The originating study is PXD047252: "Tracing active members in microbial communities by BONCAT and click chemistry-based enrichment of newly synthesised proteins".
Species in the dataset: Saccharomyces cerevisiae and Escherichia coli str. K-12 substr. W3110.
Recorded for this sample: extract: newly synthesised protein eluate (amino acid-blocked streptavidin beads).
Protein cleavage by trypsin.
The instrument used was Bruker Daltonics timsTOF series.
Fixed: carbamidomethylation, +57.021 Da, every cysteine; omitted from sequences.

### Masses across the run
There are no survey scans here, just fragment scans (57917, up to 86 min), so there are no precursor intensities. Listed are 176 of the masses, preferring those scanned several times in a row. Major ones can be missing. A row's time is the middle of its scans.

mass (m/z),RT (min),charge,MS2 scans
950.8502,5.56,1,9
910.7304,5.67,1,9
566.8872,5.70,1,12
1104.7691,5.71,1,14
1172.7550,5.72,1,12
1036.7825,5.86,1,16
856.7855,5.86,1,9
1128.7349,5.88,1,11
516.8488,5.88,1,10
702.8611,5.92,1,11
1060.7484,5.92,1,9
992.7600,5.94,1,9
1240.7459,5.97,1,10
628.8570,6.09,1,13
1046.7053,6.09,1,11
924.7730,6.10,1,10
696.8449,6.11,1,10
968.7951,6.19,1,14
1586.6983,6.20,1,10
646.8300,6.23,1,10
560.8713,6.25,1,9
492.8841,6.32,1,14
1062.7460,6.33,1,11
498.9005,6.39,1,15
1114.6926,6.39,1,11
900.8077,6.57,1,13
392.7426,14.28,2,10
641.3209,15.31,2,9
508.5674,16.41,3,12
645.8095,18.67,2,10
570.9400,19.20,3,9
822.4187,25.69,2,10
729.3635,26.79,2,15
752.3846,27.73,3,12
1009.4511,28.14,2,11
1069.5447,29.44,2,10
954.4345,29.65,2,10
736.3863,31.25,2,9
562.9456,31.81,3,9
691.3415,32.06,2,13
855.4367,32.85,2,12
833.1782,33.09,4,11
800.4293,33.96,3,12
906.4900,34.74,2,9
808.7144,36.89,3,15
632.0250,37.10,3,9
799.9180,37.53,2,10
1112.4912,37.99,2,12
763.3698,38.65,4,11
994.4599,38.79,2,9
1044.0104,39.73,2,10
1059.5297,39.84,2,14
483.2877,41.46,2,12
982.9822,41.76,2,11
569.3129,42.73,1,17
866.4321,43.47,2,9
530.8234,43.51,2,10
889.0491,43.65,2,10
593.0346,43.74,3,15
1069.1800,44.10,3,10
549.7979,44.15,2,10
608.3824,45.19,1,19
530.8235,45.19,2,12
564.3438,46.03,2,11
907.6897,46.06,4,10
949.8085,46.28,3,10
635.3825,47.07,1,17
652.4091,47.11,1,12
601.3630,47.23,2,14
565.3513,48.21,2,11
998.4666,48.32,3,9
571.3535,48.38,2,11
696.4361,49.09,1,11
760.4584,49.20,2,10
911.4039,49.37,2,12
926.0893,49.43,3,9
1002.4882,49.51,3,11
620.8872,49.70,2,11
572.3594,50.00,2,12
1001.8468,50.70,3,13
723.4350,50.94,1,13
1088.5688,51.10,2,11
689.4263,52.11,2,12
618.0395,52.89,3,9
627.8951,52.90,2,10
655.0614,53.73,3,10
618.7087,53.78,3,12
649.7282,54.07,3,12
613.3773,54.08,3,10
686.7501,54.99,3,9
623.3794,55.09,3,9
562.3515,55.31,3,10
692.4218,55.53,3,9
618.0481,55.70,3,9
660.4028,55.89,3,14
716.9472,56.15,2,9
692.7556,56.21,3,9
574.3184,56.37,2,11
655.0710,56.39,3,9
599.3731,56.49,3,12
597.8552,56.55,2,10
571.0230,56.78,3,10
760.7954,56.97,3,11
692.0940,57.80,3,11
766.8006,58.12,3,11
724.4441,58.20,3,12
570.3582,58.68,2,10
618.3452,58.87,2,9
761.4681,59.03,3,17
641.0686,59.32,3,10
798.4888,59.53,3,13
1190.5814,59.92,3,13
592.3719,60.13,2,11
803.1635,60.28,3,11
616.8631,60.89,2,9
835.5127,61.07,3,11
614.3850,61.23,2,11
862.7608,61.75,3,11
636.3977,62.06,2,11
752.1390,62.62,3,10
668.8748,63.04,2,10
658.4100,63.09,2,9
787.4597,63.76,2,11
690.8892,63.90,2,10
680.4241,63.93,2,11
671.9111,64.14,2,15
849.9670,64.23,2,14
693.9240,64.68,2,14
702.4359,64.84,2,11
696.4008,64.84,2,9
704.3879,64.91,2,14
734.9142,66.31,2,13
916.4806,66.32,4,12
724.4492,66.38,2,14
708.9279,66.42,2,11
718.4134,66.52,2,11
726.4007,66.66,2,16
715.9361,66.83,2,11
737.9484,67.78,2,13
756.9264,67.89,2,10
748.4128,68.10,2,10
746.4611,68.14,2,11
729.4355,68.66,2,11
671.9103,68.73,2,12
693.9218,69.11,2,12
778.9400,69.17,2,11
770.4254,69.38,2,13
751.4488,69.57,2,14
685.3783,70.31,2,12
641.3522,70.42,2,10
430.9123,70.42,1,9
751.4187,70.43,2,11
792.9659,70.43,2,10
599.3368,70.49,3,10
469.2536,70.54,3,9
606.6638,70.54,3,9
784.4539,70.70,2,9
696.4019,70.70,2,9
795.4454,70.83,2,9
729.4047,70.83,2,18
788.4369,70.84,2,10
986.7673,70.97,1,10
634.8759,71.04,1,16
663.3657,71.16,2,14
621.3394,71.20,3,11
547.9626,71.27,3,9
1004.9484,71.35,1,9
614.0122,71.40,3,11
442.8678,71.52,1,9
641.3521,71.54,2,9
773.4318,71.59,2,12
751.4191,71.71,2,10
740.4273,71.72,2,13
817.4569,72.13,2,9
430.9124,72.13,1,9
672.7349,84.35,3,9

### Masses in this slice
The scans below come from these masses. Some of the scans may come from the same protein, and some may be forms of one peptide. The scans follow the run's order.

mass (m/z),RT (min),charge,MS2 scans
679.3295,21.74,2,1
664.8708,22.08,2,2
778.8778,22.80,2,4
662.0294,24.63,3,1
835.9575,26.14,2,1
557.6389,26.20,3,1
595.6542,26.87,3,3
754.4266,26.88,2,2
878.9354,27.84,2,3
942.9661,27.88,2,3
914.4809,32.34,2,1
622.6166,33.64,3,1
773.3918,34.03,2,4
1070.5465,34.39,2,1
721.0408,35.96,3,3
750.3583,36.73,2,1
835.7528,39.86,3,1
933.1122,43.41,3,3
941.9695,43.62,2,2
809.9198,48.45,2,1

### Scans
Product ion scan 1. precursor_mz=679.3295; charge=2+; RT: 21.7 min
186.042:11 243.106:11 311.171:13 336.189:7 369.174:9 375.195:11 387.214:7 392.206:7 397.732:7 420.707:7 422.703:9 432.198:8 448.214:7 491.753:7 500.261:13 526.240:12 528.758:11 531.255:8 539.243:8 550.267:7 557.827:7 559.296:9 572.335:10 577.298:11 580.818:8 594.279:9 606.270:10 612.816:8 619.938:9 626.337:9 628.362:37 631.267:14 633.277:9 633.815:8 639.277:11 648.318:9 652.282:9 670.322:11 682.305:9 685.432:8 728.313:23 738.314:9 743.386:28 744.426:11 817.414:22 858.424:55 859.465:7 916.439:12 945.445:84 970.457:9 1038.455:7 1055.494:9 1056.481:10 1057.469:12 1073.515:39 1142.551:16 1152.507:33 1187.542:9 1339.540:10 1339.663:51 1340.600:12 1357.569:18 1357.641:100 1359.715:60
Assignments:
ion	m/z
y6	628.36
y7 +D	743.39
y8 +D	858.42
y9 +S	945.45
y10 +Q	1073.52
y11 +N	1187.54
y11++	594.28
y8-H2O++	420.71
y10-H2O	1055.49
y10-NH3	1056.48
prec-H2O++	670.32
prec	1357.64
Putative IDs:
  GLNQSDDPAEIAK [0.99]
From: Leu/Ile/Val-binding protein (livJ, P0AD98)

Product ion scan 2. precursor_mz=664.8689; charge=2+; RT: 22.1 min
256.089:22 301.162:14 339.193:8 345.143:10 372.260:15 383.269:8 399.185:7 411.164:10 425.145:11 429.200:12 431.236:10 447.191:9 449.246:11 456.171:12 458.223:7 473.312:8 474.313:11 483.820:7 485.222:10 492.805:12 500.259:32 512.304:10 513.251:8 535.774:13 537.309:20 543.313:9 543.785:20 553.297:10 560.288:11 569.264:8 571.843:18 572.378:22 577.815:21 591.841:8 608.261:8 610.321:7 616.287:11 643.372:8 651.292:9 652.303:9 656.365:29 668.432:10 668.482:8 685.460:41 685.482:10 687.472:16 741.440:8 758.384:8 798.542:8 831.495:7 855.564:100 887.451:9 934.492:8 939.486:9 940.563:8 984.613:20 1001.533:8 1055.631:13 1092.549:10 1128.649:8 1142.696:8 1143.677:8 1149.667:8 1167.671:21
Assignments:
ion	m/z
y3 +KPK	372.26
y4 +T	473.31
y5 +V	572.38
y6 +L	685.46
y7 +L	798.54
y8 +G	855.56
y9 +E	984.61
y9++	492.81
y10 +A	1055.63
y11 +S	1142.70
y11++	571.84
b4	345.14
y6-NH3	668.43
b3-H2O	256.09
b5-H2O	456.17
b10-H2O	939.49
prec-NH3++	656.37
Putative IDs:
  GESAEGLLVTKPK [0.99]
From: Leu/Ile/Val-binding protein (livJ, P0AD98)

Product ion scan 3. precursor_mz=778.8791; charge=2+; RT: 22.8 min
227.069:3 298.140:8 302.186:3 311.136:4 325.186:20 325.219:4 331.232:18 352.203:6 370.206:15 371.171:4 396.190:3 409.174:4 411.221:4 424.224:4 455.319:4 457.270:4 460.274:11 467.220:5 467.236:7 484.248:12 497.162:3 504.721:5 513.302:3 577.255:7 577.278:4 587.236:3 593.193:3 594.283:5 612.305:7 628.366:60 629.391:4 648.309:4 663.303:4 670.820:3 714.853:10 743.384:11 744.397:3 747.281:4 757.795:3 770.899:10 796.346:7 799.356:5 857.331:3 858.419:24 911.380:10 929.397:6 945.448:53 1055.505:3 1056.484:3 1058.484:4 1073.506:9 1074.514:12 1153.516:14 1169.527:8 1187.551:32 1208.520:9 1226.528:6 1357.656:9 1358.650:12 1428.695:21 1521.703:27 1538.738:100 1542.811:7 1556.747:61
Against scan 1, the neutral mass is about 199.10 Da heavier. Recurring here: that scan's y6, y7, y8, y9, y10, y11 and y11++.
Assignments:
ion	m/z
y3 +IAK	331.23
y4 +E	460.27
y6 +PA	628.37
y7 +D	743.38
y8 +D	858.42
y9 +S	945.45
y10 +Q	1073.51
y11 +N	1187.55
y11++	594.28
y13 +GL	1357.66
y14 +A	1428.70
y14++	714.85
b4	370.21
b5 +N	484.25
b6 +Q	612.31
b9 +SDD	929.40
b12 +PAE	1226.53
y5-H2O	513.30
y10-H2O	1055.51
y10-NH3	1056.48
y11-H2O	1169.53
y13-NH3++	670.82
b4-H2O	352.20
b5-NH3	467.22
b8-H2O	796.35
b9-H2O	911.38
b12-H2O	1208.52
prec	1556.75
int(PAE)	298.14
int(PAEI)	411.22
y10 M+1	1074.51
y13 M+1	1358.65
Putative IDs:
  QAGLNQSDDPAEIAK [0.99]
From: Leu/Ile/Val-binding protein (livJ, P0AD98)

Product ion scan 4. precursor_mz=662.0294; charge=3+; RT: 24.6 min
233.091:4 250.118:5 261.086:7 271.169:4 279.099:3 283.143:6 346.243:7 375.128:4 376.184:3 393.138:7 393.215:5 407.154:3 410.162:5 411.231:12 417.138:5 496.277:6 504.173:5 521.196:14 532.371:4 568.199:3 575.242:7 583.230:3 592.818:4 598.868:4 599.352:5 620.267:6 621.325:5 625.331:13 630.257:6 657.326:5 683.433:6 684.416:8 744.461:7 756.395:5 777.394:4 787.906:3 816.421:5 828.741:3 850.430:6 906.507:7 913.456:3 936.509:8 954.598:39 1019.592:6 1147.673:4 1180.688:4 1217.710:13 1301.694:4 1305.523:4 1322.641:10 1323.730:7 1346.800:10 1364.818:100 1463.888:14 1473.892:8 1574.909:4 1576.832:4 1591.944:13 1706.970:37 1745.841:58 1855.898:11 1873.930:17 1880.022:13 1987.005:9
Assignments:
ion	m/z
y3 +KAK	346.24
y7	744.46
y9 +PI	954.60
y11++ +NK	598.87
y13 +PA	1364.82
y14 +V	1463.89
y15 +Q	1591.94
y16 +D	1706.97
b3 +NYD	393.14
b4 +Q	521.20
b5 +V	620.27
y13-H2O	1346.80
y15-NH3	1574.91
b2-NH3	261.09
b3-H2O	375.13
b4-NH3	504.17
a2	250.12
int(YDQ)	407.15
int(PANK)	411.23
int(PIVDA)	496.28
Putative IDs:
  NYDQVPANKPIVDAIKAK [0.90]
From: Leu/Ile/Val-binding protein (livJ, P0AD98)

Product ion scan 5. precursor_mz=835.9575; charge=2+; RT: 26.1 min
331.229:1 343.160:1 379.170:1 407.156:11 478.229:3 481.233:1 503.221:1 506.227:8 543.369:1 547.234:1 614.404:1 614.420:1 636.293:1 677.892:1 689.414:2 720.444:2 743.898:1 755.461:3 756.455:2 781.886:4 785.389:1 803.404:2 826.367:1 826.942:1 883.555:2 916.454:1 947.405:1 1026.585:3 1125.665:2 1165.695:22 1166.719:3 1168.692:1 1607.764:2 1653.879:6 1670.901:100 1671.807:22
Assignments:
ion	m/z
y3 +AIK	331.23
y7	755.46
y8 +K	883.56
y11 +PAN	1165.70
b3 +YDQ	407.16
b4 +V	506.23
b8	916.45
a4	478.23
prec-H2O++	826.94
prec	1670.90
int(DQV)	343.16
Putative IDs:
  YDQVPANKPIVDAIK [0.85]
From: Leu/Ile/Val-binding protein (livJ, P0AD98)

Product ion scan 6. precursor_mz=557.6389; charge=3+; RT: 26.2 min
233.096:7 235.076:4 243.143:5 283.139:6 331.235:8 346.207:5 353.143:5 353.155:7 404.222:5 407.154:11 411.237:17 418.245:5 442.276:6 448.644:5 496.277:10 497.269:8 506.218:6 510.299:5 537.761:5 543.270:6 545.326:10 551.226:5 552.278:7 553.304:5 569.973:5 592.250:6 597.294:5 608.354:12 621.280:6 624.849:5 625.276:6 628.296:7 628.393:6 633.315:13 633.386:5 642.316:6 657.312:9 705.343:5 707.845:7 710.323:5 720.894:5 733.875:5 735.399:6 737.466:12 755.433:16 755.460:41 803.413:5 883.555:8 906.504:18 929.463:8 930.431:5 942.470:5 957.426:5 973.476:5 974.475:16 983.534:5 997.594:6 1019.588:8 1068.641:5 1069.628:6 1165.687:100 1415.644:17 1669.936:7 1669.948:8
The same neutral mass as scan 5, at another charge and at about the same time. The peaks in common include scan 5's b3, b4, y3, y7, y8 and y11.
Assignments:
ion	m/z
y3 +AIK	331.24
y5 +VD	545.33
y7 +PI	755.46
y8 +K	883.56
y8++	442.28
y9 +N	997.59
y10 +A	1068.64
y11 +P	1165.69
b3 +YDQ	407.15
b4 +V	506.22
int(PAN)	283.14
int(PIVDA)	496.28
Putative IDs:
  YDQVPANKPIVDAIK [0.99]
From: Leu/Ile/Val-binding protein (livJ, P0AD98)

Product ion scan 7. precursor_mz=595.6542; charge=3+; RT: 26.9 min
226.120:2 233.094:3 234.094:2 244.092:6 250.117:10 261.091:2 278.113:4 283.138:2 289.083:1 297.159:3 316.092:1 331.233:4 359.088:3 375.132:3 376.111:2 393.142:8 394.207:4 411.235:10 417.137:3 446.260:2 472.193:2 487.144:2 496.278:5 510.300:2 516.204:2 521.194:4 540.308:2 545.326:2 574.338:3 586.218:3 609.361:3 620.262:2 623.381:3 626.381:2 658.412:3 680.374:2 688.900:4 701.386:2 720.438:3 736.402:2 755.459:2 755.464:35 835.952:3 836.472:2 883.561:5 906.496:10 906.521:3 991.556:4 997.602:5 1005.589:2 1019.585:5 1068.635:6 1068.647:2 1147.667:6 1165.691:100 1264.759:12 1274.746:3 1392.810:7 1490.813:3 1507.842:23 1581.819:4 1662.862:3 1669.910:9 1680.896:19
Against scan 5, this peptide measures about 114.04 Da heavier. Recurring here: that scan's y3, y7, y8 and y11. Moved by the same mass: scan 5's b3 to 521.19 (b4 here), b4 to 620.26 (b5 here).
Assignments:
ion	m/z
y3 +AIK	331.23
y4 +D	446.26
y5 +V	545.33
y6 +I	658.41
y7 +P	755.46
y8 +K	883.56
y9 +N	997.60
y10 +A	1068.64
y11 +P	1165.69
y12 +V	1264.76
y13 +Q	1392.81
y14 +D	1507.84
y15++ +Y	835.95
b2 +NY	278.11
b3 +D	393.14
b4 +Q	521.19
b5 +V	620.26
y11-H2O++	574.34
y14-NH3	1490.81
b3-H2O	375.13
b3-NH3	376.11
a2	250.12
int(DQ)	244.09
int(PAN)	283.14
int(PANK)	411.24
int(PIVDA)	496.28
int(PIVDAI)	609.36
Putative IDs:
  NYDQVPANKPIVDAIK [0.99]
From: Leu/Ile/Val-binding protein (livJ, P0AD98)

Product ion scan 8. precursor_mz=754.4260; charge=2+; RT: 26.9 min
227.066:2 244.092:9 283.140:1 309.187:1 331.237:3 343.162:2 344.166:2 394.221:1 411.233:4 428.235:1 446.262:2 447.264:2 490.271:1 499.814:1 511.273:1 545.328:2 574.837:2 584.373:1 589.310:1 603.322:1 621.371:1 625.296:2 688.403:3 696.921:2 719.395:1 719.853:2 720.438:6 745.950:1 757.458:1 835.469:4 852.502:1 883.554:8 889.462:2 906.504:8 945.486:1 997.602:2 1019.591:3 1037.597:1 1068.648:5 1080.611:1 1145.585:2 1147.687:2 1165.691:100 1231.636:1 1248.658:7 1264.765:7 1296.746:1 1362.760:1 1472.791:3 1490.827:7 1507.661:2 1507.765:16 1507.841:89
Against scan 6, the neutral mass is about 163.06 Da lighter. Recurring here: scan 6's y3, y5, y8, y9, y10 and y11. Shifted by that mass: scan 6's b3 to 244.09 (b2 here), b4 to 343.16 (b3 here).
Assignments:
ion	m/z
y3 +AIK	331.24
y4 +D	446.26
y5 +V	545.33
y8 +KPI	883.55
y9 +N	997.60
y10 +A	1068.65
y11 +P	1165.69
y12 +V	1264.77
y13++ +Q	696.92
b2 +DQ	244.09
b3 +V	343.16
b6 +PAN	625.30
b11++	589.31
b12 +A	1248.66
y11-H2O	1147.69
y11-NH3++	574.84
y13-NH3++	688.40
b2-NH3	227.07
b12-NH3	1231.64
prec	1507.84
int(PAN)	283.14
int(PANK)	411.23
int(PANKPI)	621.37
Putative IDs:
  DQVPANKPIVDAIK [0.99]
From: Leu/Ile/Val-binding protein (livJ, P0AD98)

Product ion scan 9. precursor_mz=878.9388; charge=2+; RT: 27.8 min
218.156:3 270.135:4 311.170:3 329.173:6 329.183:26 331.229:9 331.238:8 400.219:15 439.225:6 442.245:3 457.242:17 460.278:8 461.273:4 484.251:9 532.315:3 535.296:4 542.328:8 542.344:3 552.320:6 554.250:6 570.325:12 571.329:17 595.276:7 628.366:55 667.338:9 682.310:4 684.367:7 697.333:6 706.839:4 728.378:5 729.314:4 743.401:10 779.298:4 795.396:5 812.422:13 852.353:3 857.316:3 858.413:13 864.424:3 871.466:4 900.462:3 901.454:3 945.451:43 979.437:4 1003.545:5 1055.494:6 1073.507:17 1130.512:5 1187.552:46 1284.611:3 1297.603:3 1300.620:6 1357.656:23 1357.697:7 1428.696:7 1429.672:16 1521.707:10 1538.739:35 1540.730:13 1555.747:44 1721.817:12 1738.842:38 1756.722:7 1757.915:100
Against scan 3, the neutral mass is about 200.12 Da heavier. Recurring here: that scan's y6, y7, y8, y9, y10, y11, y13 and y14. Shifted by that mass: that scan's b4 to 570.33 (b6 here), b5 to 684.37 (b7 here), b6 to 812.42 (b8 here).
Assignments:
ion	m/z
y3 +IAK	331.24
y4 +E	460.28
y6 +PA	628.37
y7 +D	743.40
y8 +D	858.41
y9 +S	945.45
y10 +Q	1073.51
y11 +N	1187.55
y12 +L	1300.62
y13 +G	1357.66
y14 +A	1428.70
b3 +SLQ	329.18
b4 +A	400.22
b5 +G	457.24
b6 +L	570.33
b7 +N	684.37
b8 +Q	812.42
b13	1297.60
y10-H2O	1055.49
y15-H2O	1538.74
b3-H2O	311.17
b5-H2O	439.23
b6-H2O	552.32
b7-NH3	667.34
b8-NH3	795.40
b15-H2O	1521.71
a6	542.33
Putative IDs:
  SLQAGLNQSDDPAEIAK [0.99]
From: Leu/Ile/Val-binding protein (livJ, P0AD98)

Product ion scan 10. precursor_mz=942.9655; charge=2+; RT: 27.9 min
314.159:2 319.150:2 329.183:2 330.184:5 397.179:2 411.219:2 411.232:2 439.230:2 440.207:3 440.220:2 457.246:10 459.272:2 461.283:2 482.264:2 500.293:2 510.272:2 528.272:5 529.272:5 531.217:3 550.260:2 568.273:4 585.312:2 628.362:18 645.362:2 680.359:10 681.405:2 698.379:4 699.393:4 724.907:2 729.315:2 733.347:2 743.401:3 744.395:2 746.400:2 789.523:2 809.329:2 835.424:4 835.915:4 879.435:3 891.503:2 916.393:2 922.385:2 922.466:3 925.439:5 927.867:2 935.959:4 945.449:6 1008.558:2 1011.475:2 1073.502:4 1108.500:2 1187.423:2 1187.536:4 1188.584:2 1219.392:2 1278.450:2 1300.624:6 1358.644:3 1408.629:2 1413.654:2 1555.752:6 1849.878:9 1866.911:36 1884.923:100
Relative to scan 9, this peptide measures about 128.05 Da heavier. Shared peaks include scan 9's y6, y7, y9, y10, y11 and y12. Shifted by that mass: that scan's b3 to 457.25 (b4 here), b4 to 528.27 (b5 here), b6 to 698.38 (b7 here).
Assignments:
ion	m/z
y6	628.36
y7 +D	743.40
y9 +SD	945.45
y10 +Q	1073.50
y11 +N	1187.54
y12 +L	1300.62
y16++	835.42
b3 +QSL	329.18
b4 +Q	457.25
b5 +A	528.27
b7 +GL	698.38
b4-H2O	439.23
b4-NH3	440.22
b5-H2O	510.27
b6-NH3	568.27
b7-H2O	680.36
b9-H2O	922.47
b14-NH3	1408.63
prec	1884.92
int(PAEI)	411.22
Putative IDs:
  QSLQAGLNQSDDPAEIAK [0.99]
From: Leu/Ile/Val-binding protein (livJ, P0AD98)

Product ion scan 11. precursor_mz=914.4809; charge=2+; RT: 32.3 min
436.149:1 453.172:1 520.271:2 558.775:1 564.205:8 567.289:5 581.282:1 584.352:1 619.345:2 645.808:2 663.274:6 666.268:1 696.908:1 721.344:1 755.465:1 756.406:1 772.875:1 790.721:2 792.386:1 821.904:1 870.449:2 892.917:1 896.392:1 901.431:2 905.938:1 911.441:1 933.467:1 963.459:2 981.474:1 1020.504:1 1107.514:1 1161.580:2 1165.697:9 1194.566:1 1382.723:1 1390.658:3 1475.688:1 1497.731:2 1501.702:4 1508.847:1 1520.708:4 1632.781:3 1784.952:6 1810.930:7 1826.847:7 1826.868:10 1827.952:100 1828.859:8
Assignments:
ion	m/z
y7	755.47
y11	1165.70
y13++ +QV	696.91
b3 +[+43.0058]-NYD	436.15
b4 +Q	564.21
b5 +V	663.27
b12	1382.72
b13 +D	1497.73
prec	1827.95
Putative IDs:
  [+43.0058]-NYDQVPANKPIVDAIK [0.40]
From: Leu/Ile/Val-binding protein (livJ, P0AD98), if the peptide is right

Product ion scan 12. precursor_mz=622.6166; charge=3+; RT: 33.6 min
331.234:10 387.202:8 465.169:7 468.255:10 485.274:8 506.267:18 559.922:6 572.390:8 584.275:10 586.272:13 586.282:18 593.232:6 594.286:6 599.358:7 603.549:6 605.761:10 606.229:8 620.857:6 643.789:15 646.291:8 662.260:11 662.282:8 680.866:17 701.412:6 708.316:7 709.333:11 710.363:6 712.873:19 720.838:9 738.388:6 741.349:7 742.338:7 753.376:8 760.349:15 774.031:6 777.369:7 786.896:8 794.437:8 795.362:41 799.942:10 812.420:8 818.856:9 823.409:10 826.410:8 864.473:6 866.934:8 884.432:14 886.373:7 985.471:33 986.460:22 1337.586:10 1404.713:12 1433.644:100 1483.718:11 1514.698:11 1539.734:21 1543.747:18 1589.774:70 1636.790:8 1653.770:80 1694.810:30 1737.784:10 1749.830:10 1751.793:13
Assignments:
ion	m/z
y8	777.37
y10 +HA	985.47
y11++ +W	586.28
y12++ +D	643.79
y13 +F	1433.64
y15++ +GV	795.36
y8-NH3	760.35
y14-H2O	1514.70
b13-NH3++	708.32
Putative IDs:
  EFGVFDWHANGTATDAK [0.85]
From: Leu/Ile/Val-binding protein (livJ, P0AD98)

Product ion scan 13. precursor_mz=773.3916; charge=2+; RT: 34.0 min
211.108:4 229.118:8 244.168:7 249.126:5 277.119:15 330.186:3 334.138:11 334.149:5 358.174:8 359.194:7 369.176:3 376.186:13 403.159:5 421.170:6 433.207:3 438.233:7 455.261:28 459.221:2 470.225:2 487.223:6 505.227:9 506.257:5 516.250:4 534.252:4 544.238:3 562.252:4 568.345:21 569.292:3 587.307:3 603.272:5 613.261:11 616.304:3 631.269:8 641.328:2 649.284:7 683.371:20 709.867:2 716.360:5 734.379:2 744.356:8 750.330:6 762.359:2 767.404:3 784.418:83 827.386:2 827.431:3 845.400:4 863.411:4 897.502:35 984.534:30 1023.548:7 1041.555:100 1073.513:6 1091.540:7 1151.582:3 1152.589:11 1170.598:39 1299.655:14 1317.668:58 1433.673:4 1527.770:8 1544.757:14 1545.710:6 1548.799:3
Assignments: -
Putative IDs: unknown

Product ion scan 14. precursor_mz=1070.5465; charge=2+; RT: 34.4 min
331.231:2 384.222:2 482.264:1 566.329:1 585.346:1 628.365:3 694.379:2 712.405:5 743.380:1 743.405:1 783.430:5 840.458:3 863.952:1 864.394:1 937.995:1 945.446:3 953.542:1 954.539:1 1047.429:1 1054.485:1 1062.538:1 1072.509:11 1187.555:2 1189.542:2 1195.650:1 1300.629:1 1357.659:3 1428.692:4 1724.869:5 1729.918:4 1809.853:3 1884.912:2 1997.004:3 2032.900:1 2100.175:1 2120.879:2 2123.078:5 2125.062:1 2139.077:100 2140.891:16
Compared with scan 10, the neutral mass is about 255.16 Da heavier. The peaks in common include that scan's y6, y7, y9, y11 and y12. Shifted by that mass: scan 10's b4 to 712.41 (b7 here), b5 to 783.43 (b8 here), b7 to 953.54 (b10 here).
Assignments:
ion	m/z
y3 +IAK	331.23
y6 +PAE	628.37
y7 +D	743.41
y9 +SD	945.45
y11 +NQ	1187.56
y12 +L	1300.63
y13 +G	1357.66
y14 +A	1428.69
y18	1884.91
b4	384.22
b7 +SLQ	712.41
b8 +A	783.43
b9 +G	840.46
b10 +L	953.54
b12 +NQ	1195.65
b18	1809.85
b6-H2O	566.33
b7-H2O	694.38
b10 M+1	954.54
Putative IDs:
  AALQSLQAGLNQSDDPAEIAK [0.99]
From: Leu/Ile/Val-binding protein (livJ, P0AD98)

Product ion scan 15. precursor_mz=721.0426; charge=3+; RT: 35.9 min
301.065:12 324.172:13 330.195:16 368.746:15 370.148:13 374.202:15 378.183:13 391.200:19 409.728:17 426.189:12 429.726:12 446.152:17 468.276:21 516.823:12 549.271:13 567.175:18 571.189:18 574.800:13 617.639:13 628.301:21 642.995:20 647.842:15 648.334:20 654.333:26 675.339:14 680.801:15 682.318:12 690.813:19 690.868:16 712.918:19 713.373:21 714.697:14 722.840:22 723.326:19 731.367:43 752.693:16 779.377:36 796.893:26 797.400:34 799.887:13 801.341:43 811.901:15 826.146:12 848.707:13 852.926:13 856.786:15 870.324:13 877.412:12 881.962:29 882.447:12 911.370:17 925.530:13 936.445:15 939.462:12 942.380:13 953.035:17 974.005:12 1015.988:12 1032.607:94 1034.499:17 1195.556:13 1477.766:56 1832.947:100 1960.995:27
Assignments:
ion	m/z
y8++	468.28
y9 +P	1032.61
y12++ +SDD	675.34
y13 +Q	1477.77
y17	1832.95
y18 +Q	1961.00
y18+++	654.33
b9-NH3	882.45
int(QSDD)	446.15
Putative IDs:
  SLQAGLNQSDDPAEIAKYLK [0.25]
From: Leu/Ile/Val-binding protein (livJ, P0AD98), if the peptide is right

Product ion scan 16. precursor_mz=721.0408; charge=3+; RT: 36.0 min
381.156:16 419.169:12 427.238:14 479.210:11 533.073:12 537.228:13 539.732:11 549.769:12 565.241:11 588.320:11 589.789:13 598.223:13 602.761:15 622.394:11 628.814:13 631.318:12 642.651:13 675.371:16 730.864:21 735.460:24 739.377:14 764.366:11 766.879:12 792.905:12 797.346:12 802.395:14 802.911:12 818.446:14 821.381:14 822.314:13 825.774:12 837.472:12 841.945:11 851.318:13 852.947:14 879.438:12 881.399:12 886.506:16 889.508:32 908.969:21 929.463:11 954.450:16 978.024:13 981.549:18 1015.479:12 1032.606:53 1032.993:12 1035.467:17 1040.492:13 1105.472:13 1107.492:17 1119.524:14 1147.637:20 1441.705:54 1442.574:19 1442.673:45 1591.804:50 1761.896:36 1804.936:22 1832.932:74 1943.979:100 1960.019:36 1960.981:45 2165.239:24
Against scan 9, the neutral mass is about 404.24 Da heavier. Shifted by that mass: that scan's y6 to 1032.61 (y9 here), y7 to 1147.64 (y10 here), y11 to 1591.80 (y14 here), y13 to 1761.90 (y16 here), y14 to 1832.93 (y17 here).
Assignments:
ion	m/z
y5	622.39
y9	1032.61
y10 +D	1147.64
y13++ +QSD	739.38
y14 +N	1591.80
y15++ +L	852.95
y16 +G	1761.90
y17 +A	1832.93
y18 +Q	1960.98
y13-NH3++	730.86
y18-NH3	1943.98
Putative IDs:
  SLQAGLNQSDDPAEIAKYLK [0.90]
From: Leu/Ile/Val-binding protein (livJ, P0AD98)

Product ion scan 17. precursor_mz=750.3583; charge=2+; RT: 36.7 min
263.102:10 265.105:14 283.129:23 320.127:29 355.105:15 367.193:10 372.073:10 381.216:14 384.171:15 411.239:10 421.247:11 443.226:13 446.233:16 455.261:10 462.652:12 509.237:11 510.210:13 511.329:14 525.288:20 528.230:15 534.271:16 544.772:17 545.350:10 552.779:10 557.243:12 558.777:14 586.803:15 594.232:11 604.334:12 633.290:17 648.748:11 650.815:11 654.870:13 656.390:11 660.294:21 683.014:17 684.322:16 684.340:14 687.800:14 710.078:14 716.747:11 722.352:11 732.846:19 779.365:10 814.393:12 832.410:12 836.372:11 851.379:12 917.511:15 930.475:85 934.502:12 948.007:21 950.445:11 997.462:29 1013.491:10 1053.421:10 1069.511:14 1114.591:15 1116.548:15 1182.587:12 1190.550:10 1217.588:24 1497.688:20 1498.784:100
Assignments:
ion	m/z
y2 +TY	283.13
y3 +T	384.17
b7	684.34
b9 +FV	930.48
b10 +W	1116.55
b10++	558.78
b11 +T	1217.59
y9-H2O	1013.49
b12-H2O++	650.82
Putative IDs:
  KQDPSGAFVWTTY [0.45]
From: Leu/Ile/Val-binding protein (livJ, P0AD98), if the peptide is right

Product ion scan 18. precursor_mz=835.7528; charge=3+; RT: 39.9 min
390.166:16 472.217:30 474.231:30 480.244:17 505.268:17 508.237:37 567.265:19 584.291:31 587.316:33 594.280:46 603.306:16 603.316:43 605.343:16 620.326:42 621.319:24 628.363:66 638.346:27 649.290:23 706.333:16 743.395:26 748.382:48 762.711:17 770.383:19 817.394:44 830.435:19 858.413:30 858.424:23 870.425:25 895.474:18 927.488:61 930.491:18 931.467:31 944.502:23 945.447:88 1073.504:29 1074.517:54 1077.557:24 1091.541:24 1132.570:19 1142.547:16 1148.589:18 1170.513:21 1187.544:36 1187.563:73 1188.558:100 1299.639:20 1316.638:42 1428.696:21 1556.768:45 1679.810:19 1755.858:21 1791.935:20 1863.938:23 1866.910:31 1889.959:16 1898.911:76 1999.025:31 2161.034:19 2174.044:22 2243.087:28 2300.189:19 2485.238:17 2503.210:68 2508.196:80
Against scan 14, this peptide measures about 365.16 Da heavier. Recurring here: scan 14's y6, y7, y9, y11 and y14. Moved by the same mass: scan 14's b7 to 1077.56 (b10 here), b8 to 1148.59 (b11 here).
Assignments:
ion	m/z
y6	628.36
y7 +D	743.40
y8 +D	858.42
y9 +S	945.45
y10 +Q	1073.50
y11 +N	1187.56
y11++	594.28
y14 +AGL	1428.70
y15 +Q	1556.77
b5	508.24
b6 +L	621.32
b10	1077.56
b11 +A	1148.59
y11-NH3	1170.51
y14-NH3++	706.33
y15-NH3++	770.38
y17-NH3++	870.43
y18-H2O	1866.91
b6-H2O	603.32
a5	480.24
y11 M+1	1188.56
Putative IDs:
  TTYAALQSLQAGLNQSDDPAEIAK [0.90]
From: Leu/Ile/Val-binding protein (livJ, P0AD98)

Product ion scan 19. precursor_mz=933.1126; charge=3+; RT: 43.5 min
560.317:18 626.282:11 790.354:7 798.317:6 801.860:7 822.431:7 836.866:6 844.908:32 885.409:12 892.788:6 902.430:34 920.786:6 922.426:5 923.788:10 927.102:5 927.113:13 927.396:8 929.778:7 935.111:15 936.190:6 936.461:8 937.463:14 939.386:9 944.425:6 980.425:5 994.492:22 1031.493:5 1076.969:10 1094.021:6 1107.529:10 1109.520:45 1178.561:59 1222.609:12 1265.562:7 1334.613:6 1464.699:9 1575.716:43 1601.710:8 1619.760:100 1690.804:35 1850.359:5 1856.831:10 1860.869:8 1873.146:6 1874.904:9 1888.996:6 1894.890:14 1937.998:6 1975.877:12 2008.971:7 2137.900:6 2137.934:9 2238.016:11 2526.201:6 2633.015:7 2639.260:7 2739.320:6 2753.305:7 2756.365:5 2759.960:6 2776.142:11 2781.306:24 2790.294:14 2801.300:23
Assignments:
ion	m/z
y5	560.32
y7 +YV	822.43
y8 +D	937.46
y9 +G	994.49
y10 +D	1109.52
y11 +L	1222.61
y15	1619.76
y16 +A	1690.80
y18 +GF	1894.89
b7	790.35
b10 +IGF	1107.53
b11 +A	1178.56
b15	1575.72
b16++ +L	844.91
b17++ +D	902.43
b18 +G	1860.87
b19 +D	1975.88
b21 +YV	2238.02
y15-NH3++	801.86
b8-H2O	885.41
b18-NH3++	922.43
prec-H2O+++	927.11
int(PGDQLD)	626.28
Putative IDs:
  FDGFVHSIGFAPGDQLDGDYVNAVTR [0.90]
From: Enoyl-[acyl-carrier-protein] reductase [NADH] FabI (fabI, P0AEK5)

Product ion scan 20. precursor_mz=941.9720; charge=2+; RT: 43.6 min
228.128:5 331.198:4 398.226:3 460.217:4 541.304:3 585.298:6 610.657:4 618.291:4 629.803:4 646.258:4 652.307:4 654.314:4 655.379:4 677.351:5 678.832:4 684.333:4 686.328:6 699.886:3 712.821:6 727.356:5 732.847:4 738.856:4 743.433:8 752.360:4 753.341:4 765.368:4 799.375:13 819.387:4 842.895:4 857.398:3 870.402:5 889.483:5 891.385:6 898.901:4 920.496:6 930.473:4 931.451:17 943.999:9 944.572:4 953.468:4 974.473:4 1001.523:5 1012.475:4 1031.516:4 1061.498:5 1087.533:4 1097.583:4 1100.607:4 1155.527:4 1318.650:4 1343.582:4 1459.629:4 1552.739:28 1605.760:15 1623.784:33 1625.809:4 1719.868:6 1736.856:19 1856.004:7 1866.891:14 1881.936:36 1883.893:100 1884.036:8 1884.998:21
Assignments:
ion	m/z
y3 +ALQ	331.20
y8	953.47
b7	684.33
b9 +FV	930.47
b12 +WTT	1318.65
b14 +YA	1552.74
b15 +A	1623.78
b16 +L	1736.86
b13-NH3++	732.85
b15-H2O	1605.76
b16-NH3	1719.87
int(PSGAF)	460.22
Putative IDs:
  KQDPSGAFVWTTYAALQ [0.40]
From: Leu/Ile/Val-binding protein (livJ, P0AD98), if the peptide is right

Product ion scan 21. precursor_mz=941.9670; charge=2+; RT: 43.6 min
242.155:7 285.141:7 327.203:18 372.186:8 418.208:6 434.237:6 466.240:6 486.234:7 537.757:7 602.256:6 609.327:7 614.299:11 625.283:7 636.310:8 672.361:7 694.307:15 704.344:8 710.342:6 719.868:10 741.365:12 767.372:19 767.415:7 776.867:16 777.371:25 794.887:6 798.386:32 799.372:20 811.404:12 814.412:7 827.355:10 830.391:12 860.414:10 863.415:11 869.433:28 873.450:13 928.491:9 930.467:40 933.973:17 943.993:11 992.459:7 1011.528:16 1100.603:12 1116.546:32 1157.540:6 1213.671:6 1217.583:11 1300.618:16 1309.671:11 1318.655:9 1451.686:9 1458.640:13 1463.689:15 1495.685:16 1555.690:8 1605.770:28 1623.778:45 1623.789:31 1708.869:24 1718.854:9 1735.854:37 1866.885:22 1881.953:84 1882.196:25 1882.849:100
Assignments:
ion	m/z
b3 +KQD	372.19
b9	930.47
b10 +W	1116.55
b11 +T	1217.58
b12 +T	1318.66
b13++ +Y	741.37
b14++ +A	776.87
b15 +A	1623.78
y12-H2O	1309.67
b12-H2O	1300.62
b13-H2O	1463.69
b15-H2O	1605.77
b16-H2O	1718.85
b16-NH3++	860.41
b14++ M+1	777.37
Putative IDs:
  KQDPSGAFVWTTYAALQ [0.99]
From: Leu/Ile/Val-binding protein (livJ, P0AD98)

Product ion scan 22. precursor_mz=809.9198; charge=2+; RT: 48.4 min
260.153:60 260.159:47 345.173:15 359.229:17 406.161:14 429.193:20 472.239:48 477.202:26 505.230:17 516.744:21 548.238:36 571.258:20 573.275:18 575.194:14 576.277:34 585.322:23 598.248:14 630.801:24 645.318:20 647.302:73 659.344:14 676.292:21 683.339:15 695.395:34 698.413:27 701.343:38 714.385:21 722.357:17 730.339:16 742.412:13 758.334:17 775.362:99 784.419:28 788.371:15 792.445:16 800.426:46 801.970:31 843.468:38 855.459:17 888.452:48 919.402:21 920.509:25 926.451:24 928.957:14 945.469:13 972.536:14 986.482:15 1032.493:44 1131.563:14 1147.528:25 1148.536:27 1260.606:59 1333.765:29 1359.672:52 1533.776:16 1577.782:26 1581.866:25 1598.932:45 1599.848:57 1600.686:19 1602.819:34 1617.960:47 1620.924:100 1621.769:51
Assignments:
ion	m/z
y2 +LQ	260.16
y3 +V	359.23
y9	972.54
b4	505.23
b5 +A	576.28
b6 +A	647.30
b7 +Q	775.36
b8 +L	888.45
b9 +G	945.47
b10 +S	1032.49
b11 +D	1147.53
b12 +I	1260.61
b13 +V	1359.67
b7-NH3	758.33
int(EEF)	406.16
int(EEFA)	477.20
b11 M+1	1148.54
Putative IDs:
  VEEFAAQLGSDIVLQ [0.99]
From: Enoyl-[acyl-carrier-protein] reductase [NADH] FabI (fabI, P0AEK5)

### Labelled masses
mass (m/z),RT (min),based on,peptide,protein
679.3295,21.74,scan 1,GLNQSDDPAEIAK,livJ
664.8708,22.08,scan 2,GESAEGLLVTKPK,livJ
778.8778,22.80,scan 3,QAGLNQSDDPAEIAK,livJ
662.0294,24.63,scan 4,NYDQVPANKPIVDAIKAK,livJ
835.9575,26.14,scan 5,YDQVPANKPIVDAIK,livJ
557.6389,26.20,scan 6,YDQVPANKPIVDAIK,livJ
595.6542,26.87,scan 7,NYDQVPANKPIVDAIK,livJ
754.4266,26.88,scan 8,DQVPANKPIVDAIK,livJ
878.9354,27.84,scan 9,SLQAGLNQSDDPAEIAK,livJ
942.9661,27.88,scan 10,QSLQAGLNQSDDPAEIAK,livJ
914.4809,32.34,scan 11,[+43.0058]-NYDQVPANKPIVDAIK (only a guess),"livJ, if the peptide is right"
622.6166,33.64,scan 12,EFGVFDWHANGTATDAK,livJ
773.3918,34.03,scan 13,unlabelled,-
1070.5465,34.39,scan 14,AALQSLQAGLNQSDDPAEIAK,livJ
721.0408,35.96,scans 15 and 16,SLQAGLNQSDDPAEIAKYLK,livJ
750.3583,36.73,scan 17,KQDPSGAFVWTTY (only a guess),"livJ, if the peptide is right"
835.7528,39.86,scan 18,TTYAALQSLQAGLNQSDDPAEIAK,livJ
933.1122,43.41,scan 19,FDGFVHSIGFAPGDQLDGDYVNAVTR,fabI
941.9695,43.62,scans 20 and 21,KQDPSGAFVWTTYAALQ,livJ
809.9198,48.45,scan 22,VEEFAAQLGSDIVLQ,fabI

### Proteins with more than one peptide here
- Scans 1, 2, 3, 4, 5, 6, 7, 8, 9, 10, 12, 14, 16, 18 and 21: 14 peptides of Leu/Ile/Val-binding protein (livJ, P0AD98). These scans cover residues 261-328 and 351-367 of its 367 residues. Scans 11, 15, 17 and 20 may belong here too.
- Scans 19 and 22: 2 peptides of Enoyl-[acyl-carrier-protein] reductase [NADH] FabI (fabI, P0AEK5). These scans cover residues 48-62 and 85-110 of its 262 residues.